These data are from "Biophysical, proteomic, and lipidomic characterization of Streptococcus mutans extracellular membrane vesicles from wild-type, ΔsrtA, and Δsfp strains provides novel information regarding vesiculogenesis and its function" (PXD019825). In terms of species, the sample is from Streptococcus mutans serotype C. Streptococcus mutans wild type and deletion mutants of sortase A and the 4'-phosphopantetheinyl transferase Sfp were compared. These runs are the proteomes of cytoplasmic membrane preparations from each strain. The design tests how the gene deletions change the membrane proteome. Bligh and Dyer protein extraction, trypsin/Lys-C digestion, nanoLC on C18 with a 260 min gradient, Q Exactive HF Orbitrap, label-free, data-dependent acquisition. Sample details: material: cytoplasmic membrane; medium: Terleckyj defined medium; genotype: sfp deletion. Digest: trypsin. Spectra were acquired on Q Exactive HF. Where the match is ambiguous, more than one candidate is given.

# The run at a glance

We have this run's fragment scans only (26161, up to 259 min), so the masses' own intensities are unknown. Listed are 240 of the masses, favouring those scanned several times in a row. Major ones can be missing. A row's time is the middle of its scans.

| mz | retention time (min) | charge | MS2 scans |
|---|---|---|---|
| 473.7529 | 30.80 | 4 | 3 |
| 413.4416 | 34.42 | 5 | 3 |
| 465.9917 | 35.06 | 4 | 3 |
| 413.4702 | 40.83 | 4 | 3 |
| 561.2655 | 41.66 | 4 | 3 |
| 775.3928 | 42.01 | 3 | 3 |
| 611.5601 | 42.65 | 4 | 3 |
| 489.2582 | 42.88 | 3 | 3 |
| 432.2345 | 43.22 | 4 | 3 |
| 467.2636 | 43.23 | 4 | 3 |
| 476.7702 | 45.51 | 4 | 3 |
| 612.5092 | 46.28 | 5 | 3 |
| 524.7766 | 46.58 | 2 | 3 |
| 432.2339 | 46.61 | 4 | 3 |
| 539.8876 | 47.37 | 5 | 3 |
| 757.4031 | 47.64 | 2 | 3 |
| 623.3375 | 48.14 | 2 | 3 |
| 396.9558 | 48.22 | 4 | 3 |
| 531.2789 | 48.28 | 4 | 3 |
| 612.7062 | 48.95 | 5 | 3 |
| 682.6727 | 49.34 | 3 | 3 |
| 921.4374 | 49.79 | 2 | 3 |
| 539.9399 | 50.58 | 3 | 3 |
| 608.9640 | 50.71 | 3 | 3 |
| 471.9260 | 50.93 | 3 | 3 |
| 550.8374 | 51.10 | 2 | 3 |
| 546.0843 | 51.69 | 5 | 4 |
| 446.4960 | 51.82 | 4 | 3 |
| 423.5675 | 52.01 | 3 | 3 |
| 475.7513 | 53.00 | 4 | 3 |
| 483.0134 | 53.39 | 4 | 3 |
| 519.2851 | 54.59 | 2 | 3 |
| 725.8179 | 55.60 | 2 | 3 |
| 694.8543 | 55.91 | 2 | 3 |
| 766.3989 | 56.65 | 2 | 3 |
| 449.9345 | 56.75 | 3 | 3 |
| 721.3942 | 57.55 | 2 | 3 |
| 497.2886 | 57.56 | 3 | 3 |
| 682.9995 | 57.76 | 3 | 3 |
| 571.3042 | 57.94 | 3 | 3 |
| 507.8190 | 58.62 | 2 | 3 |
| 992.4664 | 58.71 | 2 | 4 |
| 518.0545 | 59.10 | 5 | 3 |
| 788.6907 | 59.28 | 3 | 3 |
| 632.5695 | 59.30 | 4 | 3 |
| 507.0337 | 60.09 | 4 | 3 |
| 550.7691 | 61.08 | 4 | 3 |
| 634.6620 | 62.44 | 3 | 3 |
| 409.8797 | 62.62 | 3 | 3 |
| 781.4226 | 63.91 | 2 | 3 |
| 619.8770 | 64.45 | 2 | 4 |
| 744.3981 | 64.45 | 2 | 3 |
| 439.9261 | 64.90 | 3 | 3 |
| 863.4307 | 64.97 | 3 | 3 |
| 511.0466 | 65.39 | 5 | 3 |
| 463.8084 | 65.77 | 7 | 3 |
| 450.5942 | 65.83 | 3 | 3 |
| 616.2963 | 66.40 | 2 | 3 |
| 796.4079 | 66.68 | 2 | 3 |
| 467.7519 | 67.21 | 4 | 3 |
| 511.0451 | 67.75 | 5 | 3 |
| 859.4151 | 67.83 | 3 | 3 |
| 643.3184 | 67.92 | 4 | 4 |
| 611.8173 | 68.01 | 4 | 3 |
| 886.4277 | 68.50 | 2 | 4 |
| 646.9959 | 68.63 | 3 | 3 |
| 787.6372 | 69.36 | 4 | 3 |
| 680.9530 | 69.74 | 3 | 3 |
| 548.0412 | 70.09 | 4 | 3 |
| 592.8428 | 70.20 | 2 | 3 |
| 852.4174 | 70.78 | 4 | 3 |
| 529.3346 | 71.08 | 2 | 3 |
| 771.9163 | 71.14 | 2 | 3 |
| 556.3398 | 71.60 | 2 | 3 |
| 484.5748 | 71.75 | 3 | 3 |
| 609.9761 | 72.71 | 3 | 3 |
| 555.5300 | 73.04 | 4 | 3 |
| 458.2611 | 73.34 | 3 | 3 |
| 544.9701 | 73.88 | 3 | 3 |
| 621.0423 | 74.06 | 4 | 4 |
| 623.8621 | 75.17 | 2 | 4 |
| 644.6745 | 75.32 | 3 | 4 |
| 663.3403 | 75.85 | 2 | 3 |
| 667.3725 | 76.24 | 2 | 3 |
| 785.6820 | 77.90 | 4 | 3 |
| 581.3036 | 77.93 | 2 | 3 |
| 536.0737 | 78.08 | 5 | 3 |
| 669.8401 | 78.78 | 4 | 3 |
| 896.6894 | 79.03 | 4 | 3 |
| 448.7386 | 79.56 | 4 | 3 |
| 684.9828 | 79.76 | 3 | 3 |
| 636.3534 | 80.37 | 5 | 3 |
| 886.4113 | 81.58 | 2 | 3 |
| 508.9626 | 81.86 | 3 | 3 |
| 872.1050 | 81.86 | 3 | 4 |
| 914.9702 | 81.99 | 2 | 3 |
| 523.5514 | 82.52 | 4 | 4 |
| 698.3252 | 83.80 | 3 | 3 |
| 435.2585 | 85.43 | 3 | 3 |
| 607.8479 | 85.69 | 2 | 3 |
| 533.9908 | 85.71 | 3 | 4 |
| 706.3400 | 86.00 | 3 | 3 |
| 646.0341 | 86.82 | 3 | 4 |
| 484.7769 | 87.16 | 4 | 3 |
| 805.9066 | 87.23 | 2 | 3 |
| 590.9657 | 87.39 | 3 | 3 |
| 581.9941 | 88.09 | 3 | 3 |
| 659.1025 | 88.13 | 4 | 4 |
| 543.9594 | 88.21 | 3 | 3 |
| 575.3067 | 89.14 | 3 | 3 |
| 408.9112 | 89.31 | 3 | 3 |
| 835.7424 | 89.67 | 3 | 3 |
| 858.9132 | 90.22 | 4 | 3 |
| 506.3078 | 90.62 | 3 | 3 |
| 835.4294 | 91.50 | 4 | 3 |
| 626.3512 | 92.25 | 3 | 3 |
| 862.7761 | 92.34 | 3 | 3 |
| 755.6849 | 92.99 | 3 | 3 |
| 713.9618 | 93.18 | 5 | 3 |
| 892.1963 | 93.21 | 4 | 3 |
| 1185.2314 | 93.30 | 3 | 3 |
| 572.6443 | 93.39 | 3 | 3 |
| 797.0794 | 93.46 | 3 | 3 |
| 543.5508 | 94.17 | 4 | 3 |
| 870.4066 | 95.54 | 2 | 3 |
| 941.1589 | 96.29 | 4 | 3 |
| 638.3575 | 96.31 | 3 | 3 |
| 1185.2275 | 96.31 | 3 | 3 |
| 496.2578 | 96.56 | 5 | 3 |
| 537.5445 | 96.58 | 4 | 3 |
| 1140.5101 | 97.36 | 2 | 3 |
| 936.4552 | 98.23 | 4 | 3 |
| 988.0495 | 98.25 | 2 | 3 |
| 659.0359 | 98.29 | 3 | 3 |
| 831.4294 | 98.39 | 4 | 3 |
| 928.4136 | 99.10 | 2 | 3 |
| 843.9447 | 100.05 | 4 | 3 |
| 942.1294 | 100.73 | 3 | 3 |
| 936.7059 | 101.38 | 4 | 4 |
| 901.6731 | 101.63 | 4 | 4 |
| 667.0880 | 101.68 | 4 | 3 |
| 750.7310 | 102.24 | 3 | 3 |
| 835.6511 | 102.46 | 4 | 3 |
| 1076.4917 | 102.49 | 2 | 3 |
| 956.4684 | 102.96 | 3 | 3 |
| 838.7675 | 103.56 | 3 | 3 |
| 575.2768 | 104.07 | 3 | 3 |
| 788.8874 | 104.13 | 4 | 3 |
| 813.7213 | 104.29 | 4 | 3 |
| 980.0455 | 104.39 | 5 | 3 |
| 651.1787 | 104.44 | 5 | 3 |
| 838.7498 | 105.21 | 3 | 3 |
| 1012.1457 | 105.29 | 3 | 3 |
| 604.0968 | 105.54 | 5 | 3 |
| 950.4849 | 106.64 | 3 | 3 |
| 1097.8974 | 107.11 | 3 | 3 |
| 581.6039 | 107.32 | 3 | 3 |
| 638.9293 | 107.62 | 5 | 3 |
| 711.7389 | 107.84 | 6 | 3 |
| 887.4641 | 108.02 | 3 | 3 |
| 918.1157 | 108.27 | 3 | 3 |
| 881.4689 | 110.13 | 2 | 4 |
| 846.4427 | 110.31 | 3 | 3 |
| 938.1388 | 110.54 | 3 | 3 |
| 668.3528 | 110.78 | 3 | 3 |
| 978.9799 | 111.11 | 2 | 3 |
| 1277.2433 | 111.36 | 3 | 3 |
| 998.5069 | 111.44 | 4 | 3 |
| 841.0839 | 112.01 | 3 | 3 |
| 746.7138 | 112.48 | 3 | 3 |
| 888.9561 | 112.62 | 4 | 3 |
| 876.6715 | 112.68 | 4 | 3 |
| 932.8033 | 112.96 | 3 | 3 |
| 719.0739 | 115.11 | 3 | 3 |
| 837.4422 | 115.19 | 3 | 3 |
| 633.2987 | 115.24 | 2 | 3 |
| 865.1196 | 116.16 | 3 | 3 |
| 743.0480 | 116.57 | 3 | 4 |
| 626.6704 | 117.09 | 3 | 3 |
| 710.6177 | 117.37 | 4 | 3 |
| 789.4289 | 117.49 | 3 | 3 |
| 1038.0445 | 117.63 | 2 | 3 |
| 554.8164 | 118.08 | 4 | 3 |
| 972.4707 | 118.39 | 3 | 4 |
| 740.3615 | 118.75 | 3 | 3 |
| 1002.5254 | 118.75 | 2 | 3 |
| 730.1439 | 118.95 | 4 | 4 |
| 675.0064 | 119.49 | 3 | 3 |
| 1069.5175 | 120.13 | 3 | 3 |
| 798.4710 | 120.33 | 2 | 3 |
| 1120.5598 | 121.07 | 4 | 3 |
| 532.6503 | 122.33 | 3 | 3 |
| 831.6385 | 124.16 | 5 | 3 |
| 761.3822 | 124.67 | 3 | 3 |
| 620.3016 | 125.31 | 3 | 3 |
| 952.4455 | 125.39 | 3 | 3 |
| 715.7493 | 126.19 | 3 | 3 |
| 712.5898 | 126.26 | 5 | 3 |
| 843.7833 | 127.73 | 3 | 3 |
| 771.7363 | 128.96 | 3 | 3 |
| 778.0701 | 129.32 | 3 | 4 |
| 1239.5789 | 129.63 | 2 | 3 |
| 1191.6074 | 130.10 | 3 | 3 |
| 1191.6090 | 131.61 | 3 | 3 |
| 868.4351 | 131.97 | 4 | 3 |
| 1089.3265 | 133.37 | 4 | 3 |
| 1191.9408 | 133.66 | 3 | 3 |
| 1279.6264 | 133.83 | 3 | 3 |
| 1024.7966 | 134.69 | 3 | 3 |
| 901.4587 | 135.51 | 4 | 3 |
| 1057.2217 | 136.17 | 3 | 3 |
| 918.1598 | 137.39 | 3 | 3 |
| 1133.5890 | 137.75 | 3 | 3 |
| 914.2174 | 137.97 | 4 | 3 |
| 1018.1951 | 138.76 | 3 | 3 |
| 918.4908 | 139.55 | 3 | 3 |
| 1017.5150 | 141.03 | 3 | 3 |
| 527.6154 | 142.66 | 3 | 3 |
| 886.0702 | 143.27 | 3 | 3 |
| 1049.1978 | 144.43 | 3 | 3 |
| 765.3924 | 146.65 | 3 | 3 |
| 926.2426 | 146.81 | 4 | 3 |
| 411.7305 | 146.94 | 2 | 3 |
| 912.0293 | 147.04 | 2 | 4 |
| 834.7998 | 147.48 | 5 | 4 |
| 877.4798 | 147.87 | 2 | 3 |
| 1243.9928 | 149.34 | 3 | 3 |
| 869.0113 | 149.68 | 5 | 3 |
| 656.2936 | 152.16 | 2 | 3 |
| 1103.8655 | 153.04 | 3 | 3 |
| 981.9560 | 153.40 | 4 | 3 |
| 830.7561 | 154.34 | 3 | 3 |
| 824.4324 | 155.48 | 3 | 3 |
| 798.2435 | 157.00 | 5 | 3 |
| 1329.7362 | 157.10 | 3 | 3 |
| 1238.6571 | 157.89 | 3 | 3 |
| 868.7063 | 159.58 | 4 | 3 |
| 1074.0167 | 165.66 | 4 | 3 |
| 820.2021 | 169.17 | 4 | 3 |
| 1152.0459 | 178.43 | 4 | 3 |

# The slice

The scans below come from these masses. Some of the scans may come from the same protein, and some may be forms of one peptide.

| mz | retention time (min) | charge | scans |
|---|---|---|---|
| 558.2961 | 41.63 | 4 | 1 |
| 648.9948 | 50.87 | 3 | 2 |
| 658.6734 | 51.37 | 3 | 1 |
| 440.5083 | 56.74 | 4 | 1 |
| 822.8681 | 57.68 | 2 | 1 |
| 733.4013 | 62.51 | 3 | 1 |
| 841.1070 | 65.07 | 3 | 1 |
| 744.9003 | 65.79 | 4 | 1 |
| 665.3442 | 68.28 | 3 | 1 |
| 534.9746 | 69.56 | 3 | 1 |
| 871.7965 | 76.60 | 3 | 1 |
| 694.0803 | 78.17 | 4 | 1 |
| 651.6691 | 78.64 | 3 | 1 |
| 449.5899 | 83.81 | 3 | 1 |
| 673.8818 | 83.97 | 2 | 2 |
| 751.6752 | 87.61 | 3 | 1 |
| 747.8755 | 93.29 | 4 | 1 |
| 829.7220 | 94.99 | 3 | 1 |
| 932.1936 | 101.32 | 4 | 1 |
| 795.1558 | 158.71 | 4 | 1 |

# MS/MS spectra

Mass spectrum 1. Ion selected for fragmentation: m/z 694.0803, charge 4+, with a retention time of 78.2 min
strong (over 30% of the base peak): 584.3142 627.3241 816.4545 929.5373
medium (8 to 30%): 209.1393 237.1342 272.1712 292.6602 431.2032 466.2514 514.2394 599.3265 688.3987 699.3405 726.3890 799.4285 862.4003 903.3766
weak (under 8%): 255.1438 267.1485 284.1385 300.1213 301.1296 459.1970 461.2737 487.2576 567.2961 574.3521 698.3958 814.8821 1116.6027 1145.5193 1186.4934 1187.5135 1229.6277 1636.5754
Putative IDs:
#1 HVYNLVPSDKWSSDPWYDPSQPR (high, 90%)
Marked peaks: 209.14 (a2+), 237.13 (b2+), 255.14 (y2-NH3+), 272.17 (y2+), 284.14 (PW internal), 292.66 (y5++), 487.26 (y4+), 514.24 (b4+), 584.31 (y5+), 599.33 (a5+), 627.32 (b5+), 698.40 (a6+), 699.34 (y6+), 726.39 (b6+), 814.88 (b14++), 862.40 (y7+)
Likely co-fragmented peptide: ASGGWLQNLNSLK, charge 2, m/z 694.37; its peaks: 459.20 (b5+), 461.27 (y4+), 574.35 (y5+), 688.40 (y6+), 816.45 (y7+), 929.54 (y8+)

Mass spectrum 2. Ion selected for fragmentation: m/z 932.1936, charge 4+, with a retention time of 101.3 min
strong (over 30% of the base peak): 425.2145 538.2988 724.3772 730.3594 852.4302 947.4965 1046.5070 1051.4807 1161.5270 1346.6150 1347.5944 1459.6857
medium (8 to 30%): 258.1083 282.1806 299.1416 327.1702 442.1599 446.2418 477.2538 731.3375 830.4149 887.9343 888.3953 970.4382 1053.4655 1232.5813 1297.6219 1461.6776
Putative IDs:
#1 TSSPTQFTFNKGESIYYDSILNADGHQWISYR (high, 90%)
Marked peaks: 258.11 (b3-H2O+), 425.21 (y3+), 442.16 (YYD internal), 538.30 (y4+), 724.38 (y5+), 730.36 (y12++), 731.34 (b7-H2O+), 830.41 (y14++), 852.43 (y6+), 887.93 (y15++), 1046.51 (y8+), 1161.53 (y9+), 1232.58 (y10+), 1346.62 (y11+), 1459.69 (y12+)

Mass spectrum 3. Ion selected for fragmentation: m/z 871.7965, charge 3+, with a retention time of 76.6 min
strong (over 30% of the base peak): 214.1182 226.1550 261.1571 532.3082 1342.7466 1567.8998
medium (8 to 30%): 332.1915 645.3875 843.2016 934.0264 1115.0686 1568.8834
Putative IDs:
#1 GVGATMTEVEAPKPVETTGIISIANK (high, 90%)
Marked peaks: 214.12 (b3+), 226.16 (PK internal), 261.16 (y2+), 332.19 (y3+), 532.31 (y5+), 645.39 (y6+), 934.03 (y18++), 1342.75 (y13+), 1567.90 (y15+)

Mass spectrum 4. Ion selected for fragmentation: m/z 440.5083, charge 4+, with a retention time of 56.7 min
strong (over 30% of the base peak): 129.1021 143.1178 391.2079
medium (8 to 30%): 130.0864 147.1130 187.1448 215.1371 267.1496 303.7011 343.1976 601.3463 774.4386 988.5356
Putative IDs:
#1 RYAPIAVTIEELKQK (high, 90%)
Marked peaks: 129.10 (y1-H2O+), 130.09 (y1-NH3+), 147.11 (y1+), 187.14 (TI-CO internal), 215.14 (TI internal), 391.21 (b3+), 601.35 (b5+), 774.44 (y6+)

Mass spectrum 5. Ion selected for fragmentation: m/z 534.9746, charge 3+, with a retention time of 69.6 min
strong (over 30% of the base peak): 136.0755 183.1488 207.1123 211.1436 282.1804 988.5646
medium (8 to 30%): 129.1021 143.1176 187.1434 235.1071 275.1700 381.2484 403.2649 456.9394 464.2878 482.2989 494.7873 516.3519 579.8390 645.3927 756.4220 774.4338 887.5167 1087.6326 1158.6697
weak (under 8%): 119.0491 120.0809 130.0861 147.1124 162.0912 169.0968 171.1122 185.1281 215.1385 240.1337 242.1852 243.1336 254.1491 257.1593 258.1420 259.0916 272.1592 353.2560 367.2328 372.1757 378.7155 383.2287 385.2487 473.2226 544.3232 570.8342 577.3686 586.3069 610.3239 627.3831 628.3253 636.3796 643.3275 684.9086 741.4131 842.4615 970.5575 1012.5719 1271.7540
Compared with scan 4, this peptide measures about 156.10 Da lighter. Recurring here: that scan's y1+ and y6+. Moved by the same mass: that scan's b3+ to 235.11 (b2+ here).
Putative IDs:
#1 YAPIAVTIEELKQK (very high, 99%)
Marked peaks: 129.10 (y1-H2O+), 130.09 (y1-NH3+), 136.08 (imm Y), 143.12 (AV-CO internal), 147.11 (y1+), 169.10 (AP internal), 171.11 (AV internal), 183.15 (PI-CO internal), 185.13 (IA internal), 187.14 (TI-CO internal), 207.11 (a2+), 211.14 (PI internal), 215.14 (TI internal), 235.11 (b2+), 242.19 (LK internal), 243.13 (IE internal), 254.15 (AVT-H2O internal), 257.16 (y2-H2O+), 258.14 (y2-NH3+), 259.09 (EE internal), 272.16 (AVT internal), 275.17 (y2+), 282.18 (API internal), 372.18 (IEE internal), 378.72 (y6-H2O++), 381.25 (PIAV internal), 403.26 (y3+), 456.94 (y12+++), 473.22 (TIEE internal), 482.30 (PIAVT internal), 494.79 (y8++), 516.35 (y4+), 544.32 (y9++), 570.83 (y10-H2O++), 579.84 (y10++), 627.38 (y5-H2O+), 636.38 (y11++), 645.39 (y5+), 684.91 (y12++), 756.42 (y6-H2O+), 774.43 (y6+), 887.52 (y7+), 970.56 (y8-H2O+), 988.56 (y8+), 1087.63 (y9+), 1158.67 (y10+), 1271.75 (y11+)

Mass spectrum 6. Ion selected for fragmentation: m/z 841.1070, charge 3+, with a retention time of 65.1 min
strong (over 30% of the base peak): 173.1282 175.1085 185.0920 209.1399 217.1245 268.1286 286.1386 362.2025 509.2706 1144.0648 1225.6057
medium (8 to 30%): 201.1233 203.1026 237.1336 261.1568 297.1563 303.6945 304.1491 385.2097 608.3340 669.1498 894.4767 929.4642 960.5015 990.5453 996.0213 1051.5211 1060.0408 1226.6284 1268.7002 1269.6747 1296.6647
Putative IDs:
#1 TTTVEAPNRVNLPAQGTYVFTNK (high, 90%)
Marked peaks: 173.13 (TV-CO internal), 175.11 (a2+), 185.09 (b2-H2O+), 201.12 (TV internal), 203.10 (b2+), 261.16 (y2+), 286.14 (b3-H2O+), 297.16 (PAQ internal), 304.15 (b3+), 362.20 (y3+), 385.21 (b4-H2O+), 509.27 (y4+), 608.33 (y5+), 929.46 (y8+), 1051.52 (y19-NH3++), 1060.04 (y19++), 1225.61 (y11+)

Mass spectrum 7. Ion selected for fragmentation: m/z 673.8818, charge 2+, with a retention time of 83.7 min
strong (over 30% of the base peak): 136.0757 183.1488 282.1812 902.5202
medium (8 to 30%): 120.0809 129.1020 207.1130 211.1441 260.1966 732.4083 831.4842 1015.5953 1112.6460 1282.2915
Relative to scan 5, this peptide measures about 256.15 Da lighter. Moved by the same mass: that scan's y4+ to 260.20 (y2+ here), y8+ to 732.41 (y6+ here), y9+ to 831.48 (y7+ here), y10+ to 902.52 (y8+ here), y11+ to 1015.60 (y9+ here).
Putative IDs:
#1 YAPIAVTIEELK (very high, 99%)
Marked peaks: 129.10 (y1-H2O+), 136.08 (imm Y), 183.15 (PI-CO internal), 207.11 (a2+), 211.14 (PI internal), 260.20 (y2+), 282.18 (API internal), 732.41 (y6+), 831.48 (y7+), 902.52 (y8+), 1015.60 (y9+), 1112.65 (y10+)

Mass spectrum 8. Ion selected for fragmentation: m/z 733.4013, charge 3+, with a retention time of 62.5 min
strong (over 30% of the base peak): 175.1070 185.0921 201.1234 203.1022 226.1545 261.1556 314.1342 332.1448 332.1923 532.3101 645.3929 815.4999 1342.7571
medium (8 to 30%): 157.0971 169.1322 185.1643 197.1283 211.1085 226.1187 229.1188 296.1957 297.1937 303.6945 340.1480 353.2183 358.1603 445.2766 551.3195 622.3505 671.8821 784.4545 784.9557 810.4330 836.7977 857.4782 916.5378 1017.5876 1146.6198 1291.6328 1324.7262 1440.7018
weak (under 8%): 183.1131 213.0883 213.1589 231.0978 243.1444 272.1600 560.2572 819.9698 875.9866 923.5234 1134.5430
Putative IDs:
#1 TTEVEAPKPVETTGIISIANK (very high, 99%)
Marked peaks: 169.13 (PV-CO internal), 175.11 (a2+), 183.11 (IS-H2O internal), 185.09 (b2-H2O+), 197.13 (PV internal), 201.12 (IS internal), 203.10 (b2+), 211.11 (EV-H2O internal), 213.09 (TE-H2O internal), 226.15 (PK internal), 229.12 (EV internal), 231.10 (TE internal), 243.14 (y2-H2O+), 261.16 (y2+), 272.16 (TGI internal), 297.19 (APK internal), 314.13 (b3-H2O+), 332.14 (b3+), 332.19 (y3+), 340.15 (EVE-H2O internal), 358.16 (EVE internal), 445.28 (y4+), 532.31 (y5+), 551.32 (PKPVE internal), 560.26 (b5+), 645.39 (y6+), 671.88 (y13++), 784.45 (y15++), 784.96 (y15++ isotope), 815.50 (y8+), 819.97 (y16++), 875.99 (y17-NH3++), 916.54 (y9+), 1017.59 (y10+), 1342.76 (y13+)

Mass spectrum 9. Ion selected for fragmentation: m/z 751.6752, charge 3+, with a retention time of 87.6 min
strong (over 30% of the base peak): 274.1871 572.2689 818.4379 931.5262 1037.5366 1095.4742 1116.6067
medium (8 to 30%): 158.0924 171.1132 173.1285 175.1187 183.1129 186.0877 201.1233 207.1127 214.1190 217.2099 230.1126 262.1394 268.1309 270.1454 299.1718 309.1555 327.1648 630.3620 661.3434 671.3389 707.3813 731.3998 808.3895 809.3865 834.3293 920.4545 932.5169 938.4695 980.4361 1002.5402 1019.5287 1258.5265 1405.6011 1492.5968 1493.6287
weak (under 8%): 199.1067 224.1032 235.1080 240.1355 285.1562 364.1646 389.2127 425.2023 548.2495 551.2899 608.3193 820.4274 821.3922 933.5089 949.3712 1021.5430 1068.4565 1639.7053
Putative IDs:
#1 LSSPTQFSFYN[Deamidated]GDHVFYDK (very high, 99%)
Marked peaks: 173.13 (a2+), 183.11 (b2-H2O+), 201.12 (b2+), 262.14 (y2+), 270.15 (b3-H2O+), 327.16 (y5-H2O++), 425.20 (y3+), 572.27 (y4+), 671.34 (y5+), 808.39 (y6+), 980.44 (y8+), 1095.47 (y9+), 1258.53 (y10+), 1405.60 (y11+), 1639.71 (y13+)

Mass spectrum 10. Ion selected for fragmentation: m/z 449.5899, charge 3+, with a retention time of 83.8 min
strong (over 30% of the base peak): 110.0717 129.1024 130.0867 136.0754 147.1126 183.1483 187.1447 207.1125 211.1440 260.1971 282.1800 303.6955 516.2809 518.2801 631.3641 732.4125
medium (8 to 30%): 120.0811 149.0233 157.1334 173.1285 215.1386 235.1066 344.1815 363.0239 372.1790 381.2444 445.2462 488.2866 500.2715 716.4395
Relative to scan 5, this peptide measures about 256.15 Da lighter. Recurring here: scan 5's b2+ and y1+. Moved by the same mass: scan 5's y4+ to 260.20 (y2+ here), y6+ to 518.28 (y4+ here), y7+ to 631.36 (y5+ here), y8+ to 732.41 (y6+ here).
Putative IDs:
#1 YAPIAVTIEELK (very high, 99%)
Marked peaks: 129.10 (y1-H2O+), 130.09 (y1-NH3+), 136.08 (imm Y), 147.11 (y1+), 183.15 (PI-CO internal), 187.14 (TI-CO internal), 207.11 (a2+), 211.14 (PI internal), 215.14 (TI internal), 235.11 (b2+), 260.20 (y2+), 282.18 (API internal), 344.18 (TIE internal), 372.18 (IEE internal), 445.25 (b4+), 488.29 (a5+), 500.27 (y4-H2O+), 516.28 (b5+), 518.28 (y4+), 631.36 (y5+), 732.41 (y6+)

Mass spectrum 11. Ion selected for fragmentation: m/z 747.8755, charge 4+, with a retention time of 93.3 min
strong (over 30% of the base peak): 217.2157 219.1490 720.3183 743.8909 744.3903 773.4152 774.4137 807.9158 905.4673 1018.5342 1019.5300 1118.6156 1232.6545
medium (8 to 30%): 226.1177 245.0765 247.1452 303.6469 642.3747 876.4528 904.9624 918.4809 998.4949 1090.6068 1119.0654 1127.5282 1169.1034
Putative IDs:
#1 VFYDKVLEADGHQWISYVSYSGIRR (high, 90%)
Marked peaks: 219.15 (a2+), 247.15 (b2+), 743.89 (y12++), 744.39 (y12++ isotope), 807.92 (y13++), 876.45 (y14++), 904.96 (y15++), 905.47 (y15++ isotope), 1119.07 (y19++), 1232.65 (y21++)

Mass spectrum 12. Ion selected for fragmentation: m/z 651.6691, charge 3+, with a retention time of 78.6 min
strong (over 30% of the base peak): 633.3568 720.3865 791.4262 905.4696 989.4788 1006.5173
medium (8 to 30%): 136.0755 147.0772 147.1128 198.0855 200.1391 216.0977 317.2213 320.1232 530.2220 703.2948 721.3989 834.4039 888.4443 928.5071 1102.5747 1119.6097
Putative IDs:
#1 SSQGFDVLITNASSTQGIK (high, 90%)
Marked peaks: 147.08 (a2+), 147.11 (y1+), 198.09 (SQ-H2O internal), 216.10 (SQ internal), 317.22 (y3+), 320.12 (GFD internal), 633.36 (y6+), 720.39 (y7+), 791.43 (y8+), 834.40 (b8+), 888.44 (y9-NH3+), 905.47 (y9+), 1006.52 (y10+), 1102.57 (y11-NH3+), 1119.61 (y11+)

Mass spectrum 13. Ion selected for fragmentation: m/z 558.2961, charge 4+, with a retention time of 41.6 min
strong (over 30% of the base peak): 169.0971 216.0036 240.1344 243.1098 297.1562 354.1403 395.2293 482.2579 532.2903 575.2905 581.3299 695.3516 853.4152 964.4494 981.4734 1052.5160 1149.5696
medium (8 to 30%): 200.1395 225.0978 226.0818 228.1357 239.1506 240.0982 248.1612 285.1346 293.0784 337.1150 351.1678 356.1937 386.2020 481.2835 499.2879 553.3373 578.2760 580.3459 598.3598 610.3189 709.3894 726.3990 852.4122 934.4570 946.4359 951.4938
Putative IDs:
#1 QKEIVQQNLPAQGTYHFTK (very high, 99%)
Marked peaks: 169.10 (PA internal), 200.14 (VQ-CO internal), 228.14 (VQ internal), 239.15 (b2-H2O+), 240.13 (b2-NH3+), 243.11 (QN internal), 248.16 (y2+), 285.13 (HF internal), 297.16 (PAQ internal), 356.19 (VQQ internal), 386.20 (b3+), 395.23 (y3+), 481.28 (b4-H2O+), 482.26 (b4-NH3+), 499.29 (b4+), 532.29 (y4+), 575.29 (y10++), 580.35 (b5-H2O+), 581.33 (b5-NH3+), 598.36 (b5+), 695.35 (y5+), 709.39 (b6-NH3+), 853.42 (y7+), 951.49 (b8-NH3+), 964.45 (y8-NH3+), 981.47 (y8+), 1052.52 (y9+), 1149.57 (y10+)

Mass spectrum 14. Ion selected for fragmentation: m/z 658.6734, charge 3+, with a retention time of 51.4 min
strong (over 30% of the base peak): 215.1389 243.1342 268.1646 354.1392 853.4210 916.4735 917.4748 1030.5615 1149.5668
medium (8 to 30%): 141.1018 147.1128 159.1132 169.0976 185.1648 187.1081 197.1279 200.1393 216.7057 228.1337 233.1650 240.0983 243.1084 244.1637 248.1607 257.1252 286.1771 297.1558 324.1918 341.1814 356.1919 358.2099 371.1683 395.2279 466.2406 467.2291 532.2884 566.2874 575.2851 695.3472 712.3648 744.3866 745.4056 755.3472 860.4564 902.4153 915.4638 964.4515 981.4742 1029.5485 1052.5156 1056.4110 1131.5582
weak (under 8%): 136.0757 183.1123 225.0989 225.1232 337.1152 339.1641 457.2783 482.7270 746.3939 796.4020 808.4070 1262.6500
Compared with scan 13, this peptide measures about 256.16 Da lighter. Recurring here: scan 13's y3+, y4+, y5+, y7+, y8+, y9+, y10+ and y10++. Moved by the same mass: that scan's b4+ to 243.13 (b2+ here).
Putative IDs:
#1 EIVQQNLPAQGTYHFTK (very high, 99%)
Marked peaks: 136.08 (imm Y), 141.10 (PA-CO internal), 147.11 (y1+), 169.10 (PA internal), 200.14 (VQ-CO internal), 215.14 (a2+), 225.12 (b2-H2O+), 228.13 (VQ internal), 243.11 (QN internal), 243.13 (b2+), 248.16 (y2+), 257.13 (QQ internal), 297.16 (PAQ internal), 324.19 (b3-H2O+), 356.19 (VQQ internal), 371.17 (QQN internal), 395.23 (y3+), 482.73 (y8-NH3++), 532.29 (y4+), 566.29 (y10-H2O++), 575.29 (y10++), 695.35 (y5+), 712.36 (b6+), 796.40 (y6+), 853.42 (y7+), 964.45 (y8-NH3+), 981.47 (y8+), 1052.52 (y9+), 1131.56 (y10-H2O+), 1149.57 (y10+), 1262.65 (y11+)

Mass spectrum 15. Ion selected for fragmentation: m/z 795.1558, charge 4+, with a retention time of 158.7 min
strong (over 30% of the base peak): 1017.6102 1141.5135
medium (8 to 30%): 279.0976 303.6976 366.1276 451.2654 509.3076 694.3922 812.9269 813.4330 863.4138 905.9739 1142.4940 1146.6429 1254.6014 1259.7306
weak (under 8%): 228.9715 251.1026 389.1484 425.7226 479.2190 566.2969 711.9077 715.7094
Putative IDs:
#1 LKDLDYDYDILWSDYLEPLLKDYLR (very high, 99%)
Marked peaks: 251.10 (DY-CO internal), 279.10 (DY internal), 366.13 (SDY internal), 389.15 (WSD internal), 451.27 (y3+), 509.31 (y8++), 566.30 (y4+), 694.39 (y5+), 711.91 (y11++), 812.93 (y13++), 813.43 (y13++ isotope), 863.41 (b7+), 905.97 (y14++), 1017.61 (y8+), 1141.51 (b9+), 1146.64 (y9+), 1254.60 (b10+), 1259.73 (y10+)

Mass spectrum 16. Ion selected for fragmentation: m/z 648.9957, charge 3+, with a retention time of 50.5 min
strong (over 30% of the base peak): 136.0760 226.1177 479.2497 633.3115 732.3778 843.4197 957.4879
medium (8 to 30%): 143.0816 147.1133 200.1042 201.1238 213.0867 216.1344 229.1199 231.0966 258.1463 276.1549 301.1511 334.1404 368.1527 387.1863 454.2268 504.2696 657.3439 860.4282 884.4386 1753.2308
Putative IDs:
#1 AAAQTTLTETPQVEVEEK (very high, 99%)
Marked peaks: 143.08 (b2+), 147.11 (y1+), 200.10 (AQ internal), 201.12 (VE-CO internal), 213.09 (TE-H2O internal), 226.12 (PQ internal), 229.12 (VE internal), 231.10 (TE internal), 258.15 (y2-H2O+), 276.15 (y2+), 301.15 (AQT internal), 387.19 (y3-H2O+), 454.23 (PQVE internal), 479.25 (y8++), 504.27 (y4+), 633.31 (y5+), 732.38 (y6+), 843.42 (y7-NH3+), 860.43 (y7+), 957.49 (y8+)

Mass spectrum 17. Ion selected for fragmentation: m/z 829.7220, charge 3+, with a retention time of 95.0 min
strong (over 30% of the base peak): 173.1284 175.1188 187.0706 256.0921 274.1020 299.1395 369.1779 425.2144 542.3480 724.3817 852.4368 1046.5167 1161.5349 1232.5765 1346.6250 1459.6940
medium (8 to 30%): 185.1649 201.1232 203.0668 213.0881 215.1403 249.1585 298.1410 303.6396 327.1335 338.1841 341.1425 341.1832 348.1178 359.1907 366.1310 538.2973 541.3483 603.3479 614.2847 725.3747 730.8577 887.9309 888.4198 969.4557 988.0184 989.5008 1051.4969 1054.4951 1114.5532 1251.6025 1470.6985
Compared with scan 2, this peptide measures about 1238.60 Da lighter. The peaks in common include that scan's y5+, y6+, y8+, y9+, y10+, y11+, y12+ and y15++.
Putative IDs:
#1 GESIYYDSILNADGHQWISYR (very high, 99%)
Marked peaks: 173.13 (SI-CO internal), 175.12 (y1+), 187.07 (b2+), 201.12 (SI internal), 203.07 (DS internal), 256.09 (b3-H2O+), 274.10 (b3+), 299.14 (YY-CO internal), 327.13 (YY internal), 338.18 (y2+), 348.12 (YDS-H2O internal), 366.13 (YDS internal), 369.18 (b4-H2O+), 425.21 (y3+), 538.30 (y4+), 724.38 (y5+), 852.44 (y6+), 887.93 (y15++), 969.46 (y16++), 989.50 (y7+), 1046.52 (y8+), 1161.53 (y9+), 1232.58 (y10+), 1346.63 (y11+), 1459.69 (y12+)

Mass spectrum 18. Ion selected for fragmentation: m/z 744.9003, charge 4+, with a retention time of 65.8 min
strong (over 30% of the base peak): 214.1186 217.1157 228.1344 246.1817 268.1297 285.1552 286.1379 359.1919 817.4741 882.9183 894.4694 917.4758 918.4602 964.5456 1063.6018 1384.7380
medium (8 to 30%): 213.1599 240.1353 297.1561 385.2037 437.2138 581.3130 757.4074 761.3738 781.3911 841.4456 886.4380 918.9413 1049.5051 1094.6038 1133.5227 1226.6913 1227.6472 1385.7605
Relative to scan 6, this peptide measures about 455.27 Da heavier. Shifted by that mass: that scan's y3+ to 817.47 (y7+ here), y4+ to 964.55 (y8+ here), y5+ to 1063.60 (y9+ here), y8+ to 1384.74 (y12+ here).
Putative IDs:
#1 TTTVEAPNRVNLPAQGTYVFTNKVEVK (low, 60%)
Marked peaks: 246.18 (y2+), 286.14 (b3-H2O+), 297.16 (PAQ internal), 385.20 (b4-H2O+), 581.31 (PNRVN internal), 817.47 (y7+), 964.55 (y8+), 1063.60 (y9+), 1226.69 (y10+), 1384.74 (y12+)

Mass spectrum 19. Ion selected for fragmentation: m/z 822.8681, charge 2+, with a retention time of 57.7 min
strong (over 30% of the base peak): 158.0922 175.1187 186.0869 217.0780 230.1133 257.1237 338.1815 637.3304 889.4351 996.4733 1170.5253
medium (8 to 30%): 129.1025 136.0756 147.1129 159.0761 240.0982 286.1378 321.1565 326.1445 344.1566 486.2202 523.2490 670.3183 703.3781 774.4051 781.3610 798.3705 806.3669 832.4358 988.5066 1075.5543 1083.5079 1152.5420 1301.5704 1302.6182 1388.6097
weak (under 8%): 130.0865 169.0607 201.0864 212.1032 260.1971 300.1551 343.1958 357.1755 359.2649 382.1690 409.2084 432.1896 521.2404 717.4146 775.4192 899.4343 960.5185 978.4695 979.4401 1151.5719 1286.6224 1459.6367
Putative IDs:
#1 NAASMSSPTQFNFDK (very high, 99%)
Marked peaks: 129.10 (y1-H2O+), 130.09 (y1-NH3+), 147.11 (y1+), 158.09 (a2+), 159.08 (AS internal), 169.06 (b2-NH3+), 186.09 (b2+), 212.10 (TQ-H2O internal), 230.11 (TQ internal), 240.10 (b3-NH3+), 257.12 (b3+), 286.14 (SPT internal), 326.14 (b4-H2O+), 344.16 (b4+), 409.21 (y3+), 523.25 (y4+), 670.32 (y5+), 781.36 (y6-NH3+), 798.37 (y6+), 899.43 (y7+), 978.47 (y8-H2O+), 979.44 (y8-NH3+), 996.47 (y8+), 1083.51 (y9+), 1152.54 (y10-H2O+), 1170.53 (y10+), 1301.57 (y11+), 1388.61 (y12+), 1459.64 (y13+)

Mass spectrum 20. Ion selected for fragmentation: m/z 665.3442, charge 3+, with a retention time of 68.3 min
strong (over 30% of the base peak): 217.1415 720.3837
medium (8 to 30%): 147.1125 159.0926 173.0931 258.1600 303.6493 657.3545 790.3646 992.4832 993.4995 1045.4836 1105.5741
Putative IDs:
#1 TAQQFDVVISNASSTQGIK (high, 90%)
Marked peaks: 147.11 (y1+), 173.09 (b2+), 720.38 (y7+), 790.36 (b7+), 992.48 (y10+), 1105.57 (y11+)

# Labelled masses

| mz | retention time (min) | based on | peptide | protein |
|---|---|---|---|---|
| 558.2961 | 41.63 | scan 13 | QKEIVQQNLPAQGTYHFTK | Putative 40K cell wall protein (D4AHF2) |
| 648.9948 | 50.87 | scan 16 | AAAQTTLTETPQVEVEEK | Putative 40K cell wall protein (D4AHF2) |
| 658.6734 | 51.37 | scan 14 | EIVQQNLPAQGTYHFTK | Putative 40K cell wall protein (D4AHF2) |
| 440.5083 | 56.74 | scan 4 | RYAPIAVTIEELKQK | Putative 40K cell wall protein (D4AHF2) |
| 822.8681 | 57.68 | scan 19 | NAASMSSPTQFNFDK | Putative 40K cell wall protein (D4AHF2) |
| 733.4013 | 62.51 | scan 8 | TTEVEAPKPVETTGIISIANK | a variant or close relative of Putative 40K cell wall protein (D4AHF2) |
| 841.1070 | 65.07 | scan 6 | TTTVEAPNRVNLPAQGTYVFTNK | Putative 40K cell wall protein (D4AHF2) |
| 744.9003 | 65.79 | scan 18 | TTTVEAPNRVNLPAQGTYVFTNKVEVK (uncertain) | Putative 40K cell wall protein (D4AHF2), if the peptide is right |
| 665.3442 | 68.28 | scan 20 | TAQQFDVVISNASSTQGIK | a variant or close relative of Putative 40K cell wall protein (D4AHF2) |
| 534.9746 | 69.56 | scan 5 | YAPIAVTIEELKQK | Putative 40K cell wall protein (D4AHF2) |
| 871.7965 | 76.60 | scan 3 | GVGATMTEVEAPKPVETTGIISIANK | Putative 40K cell wall protein (D4AHF2) |
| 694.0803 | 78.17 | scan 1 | HVYNLVPSDKWSSDPWYDPSQPR | LD-carboxypeptidase (A0AAX1K178) |
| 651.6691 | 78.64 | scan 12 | SSQGFDVLITNASSTQGIK | a variant or close relative of Putative 40K cell wall protein (D4AHF2) |
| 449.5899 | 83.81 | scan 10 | YAPIAVTIEELK | Putative 40K cell wall protein (D4AHF2) |
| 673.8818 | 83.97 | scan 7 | YAPIAVTIEELK | Putative 40K cell wall protein (D4AHF2) |
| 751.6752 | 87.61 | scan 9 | LSSPTQFSFYN[Deamidated]GDHVFYDK | Putative 40K cell wall protein (D4AHF2) |
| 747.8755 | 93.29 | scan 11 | VFYDKVLEADGHQWISYVSYSGIRR | Putative 40K cell wall protein (D4AHF2) |
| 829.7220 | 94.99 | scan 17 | GESIYYDSILNADGHQWISYR | Putative 40K cell wall protein (D4AHF2) |
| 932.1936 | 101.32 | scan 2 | TSSPTQFTFNKGESIYYDSILNADGHQWISYR | Putative 40K cell wall protein (D4AHF2) |
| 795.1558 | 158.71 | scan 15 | LKDLDYDYDILWSDYLEPLLKDYLR | Endonuclease (Q8DT81) |

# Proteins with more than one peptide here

- Scans 2, 3, 4, 5, 6, 7, 8, 9, 10, 11, 12, 13, 14, 16, 17, 19 and 20: 16 peptides of Putative 40K cell wall protein (D4AHF2) or of its close relatives. Scan 18 may belong here too.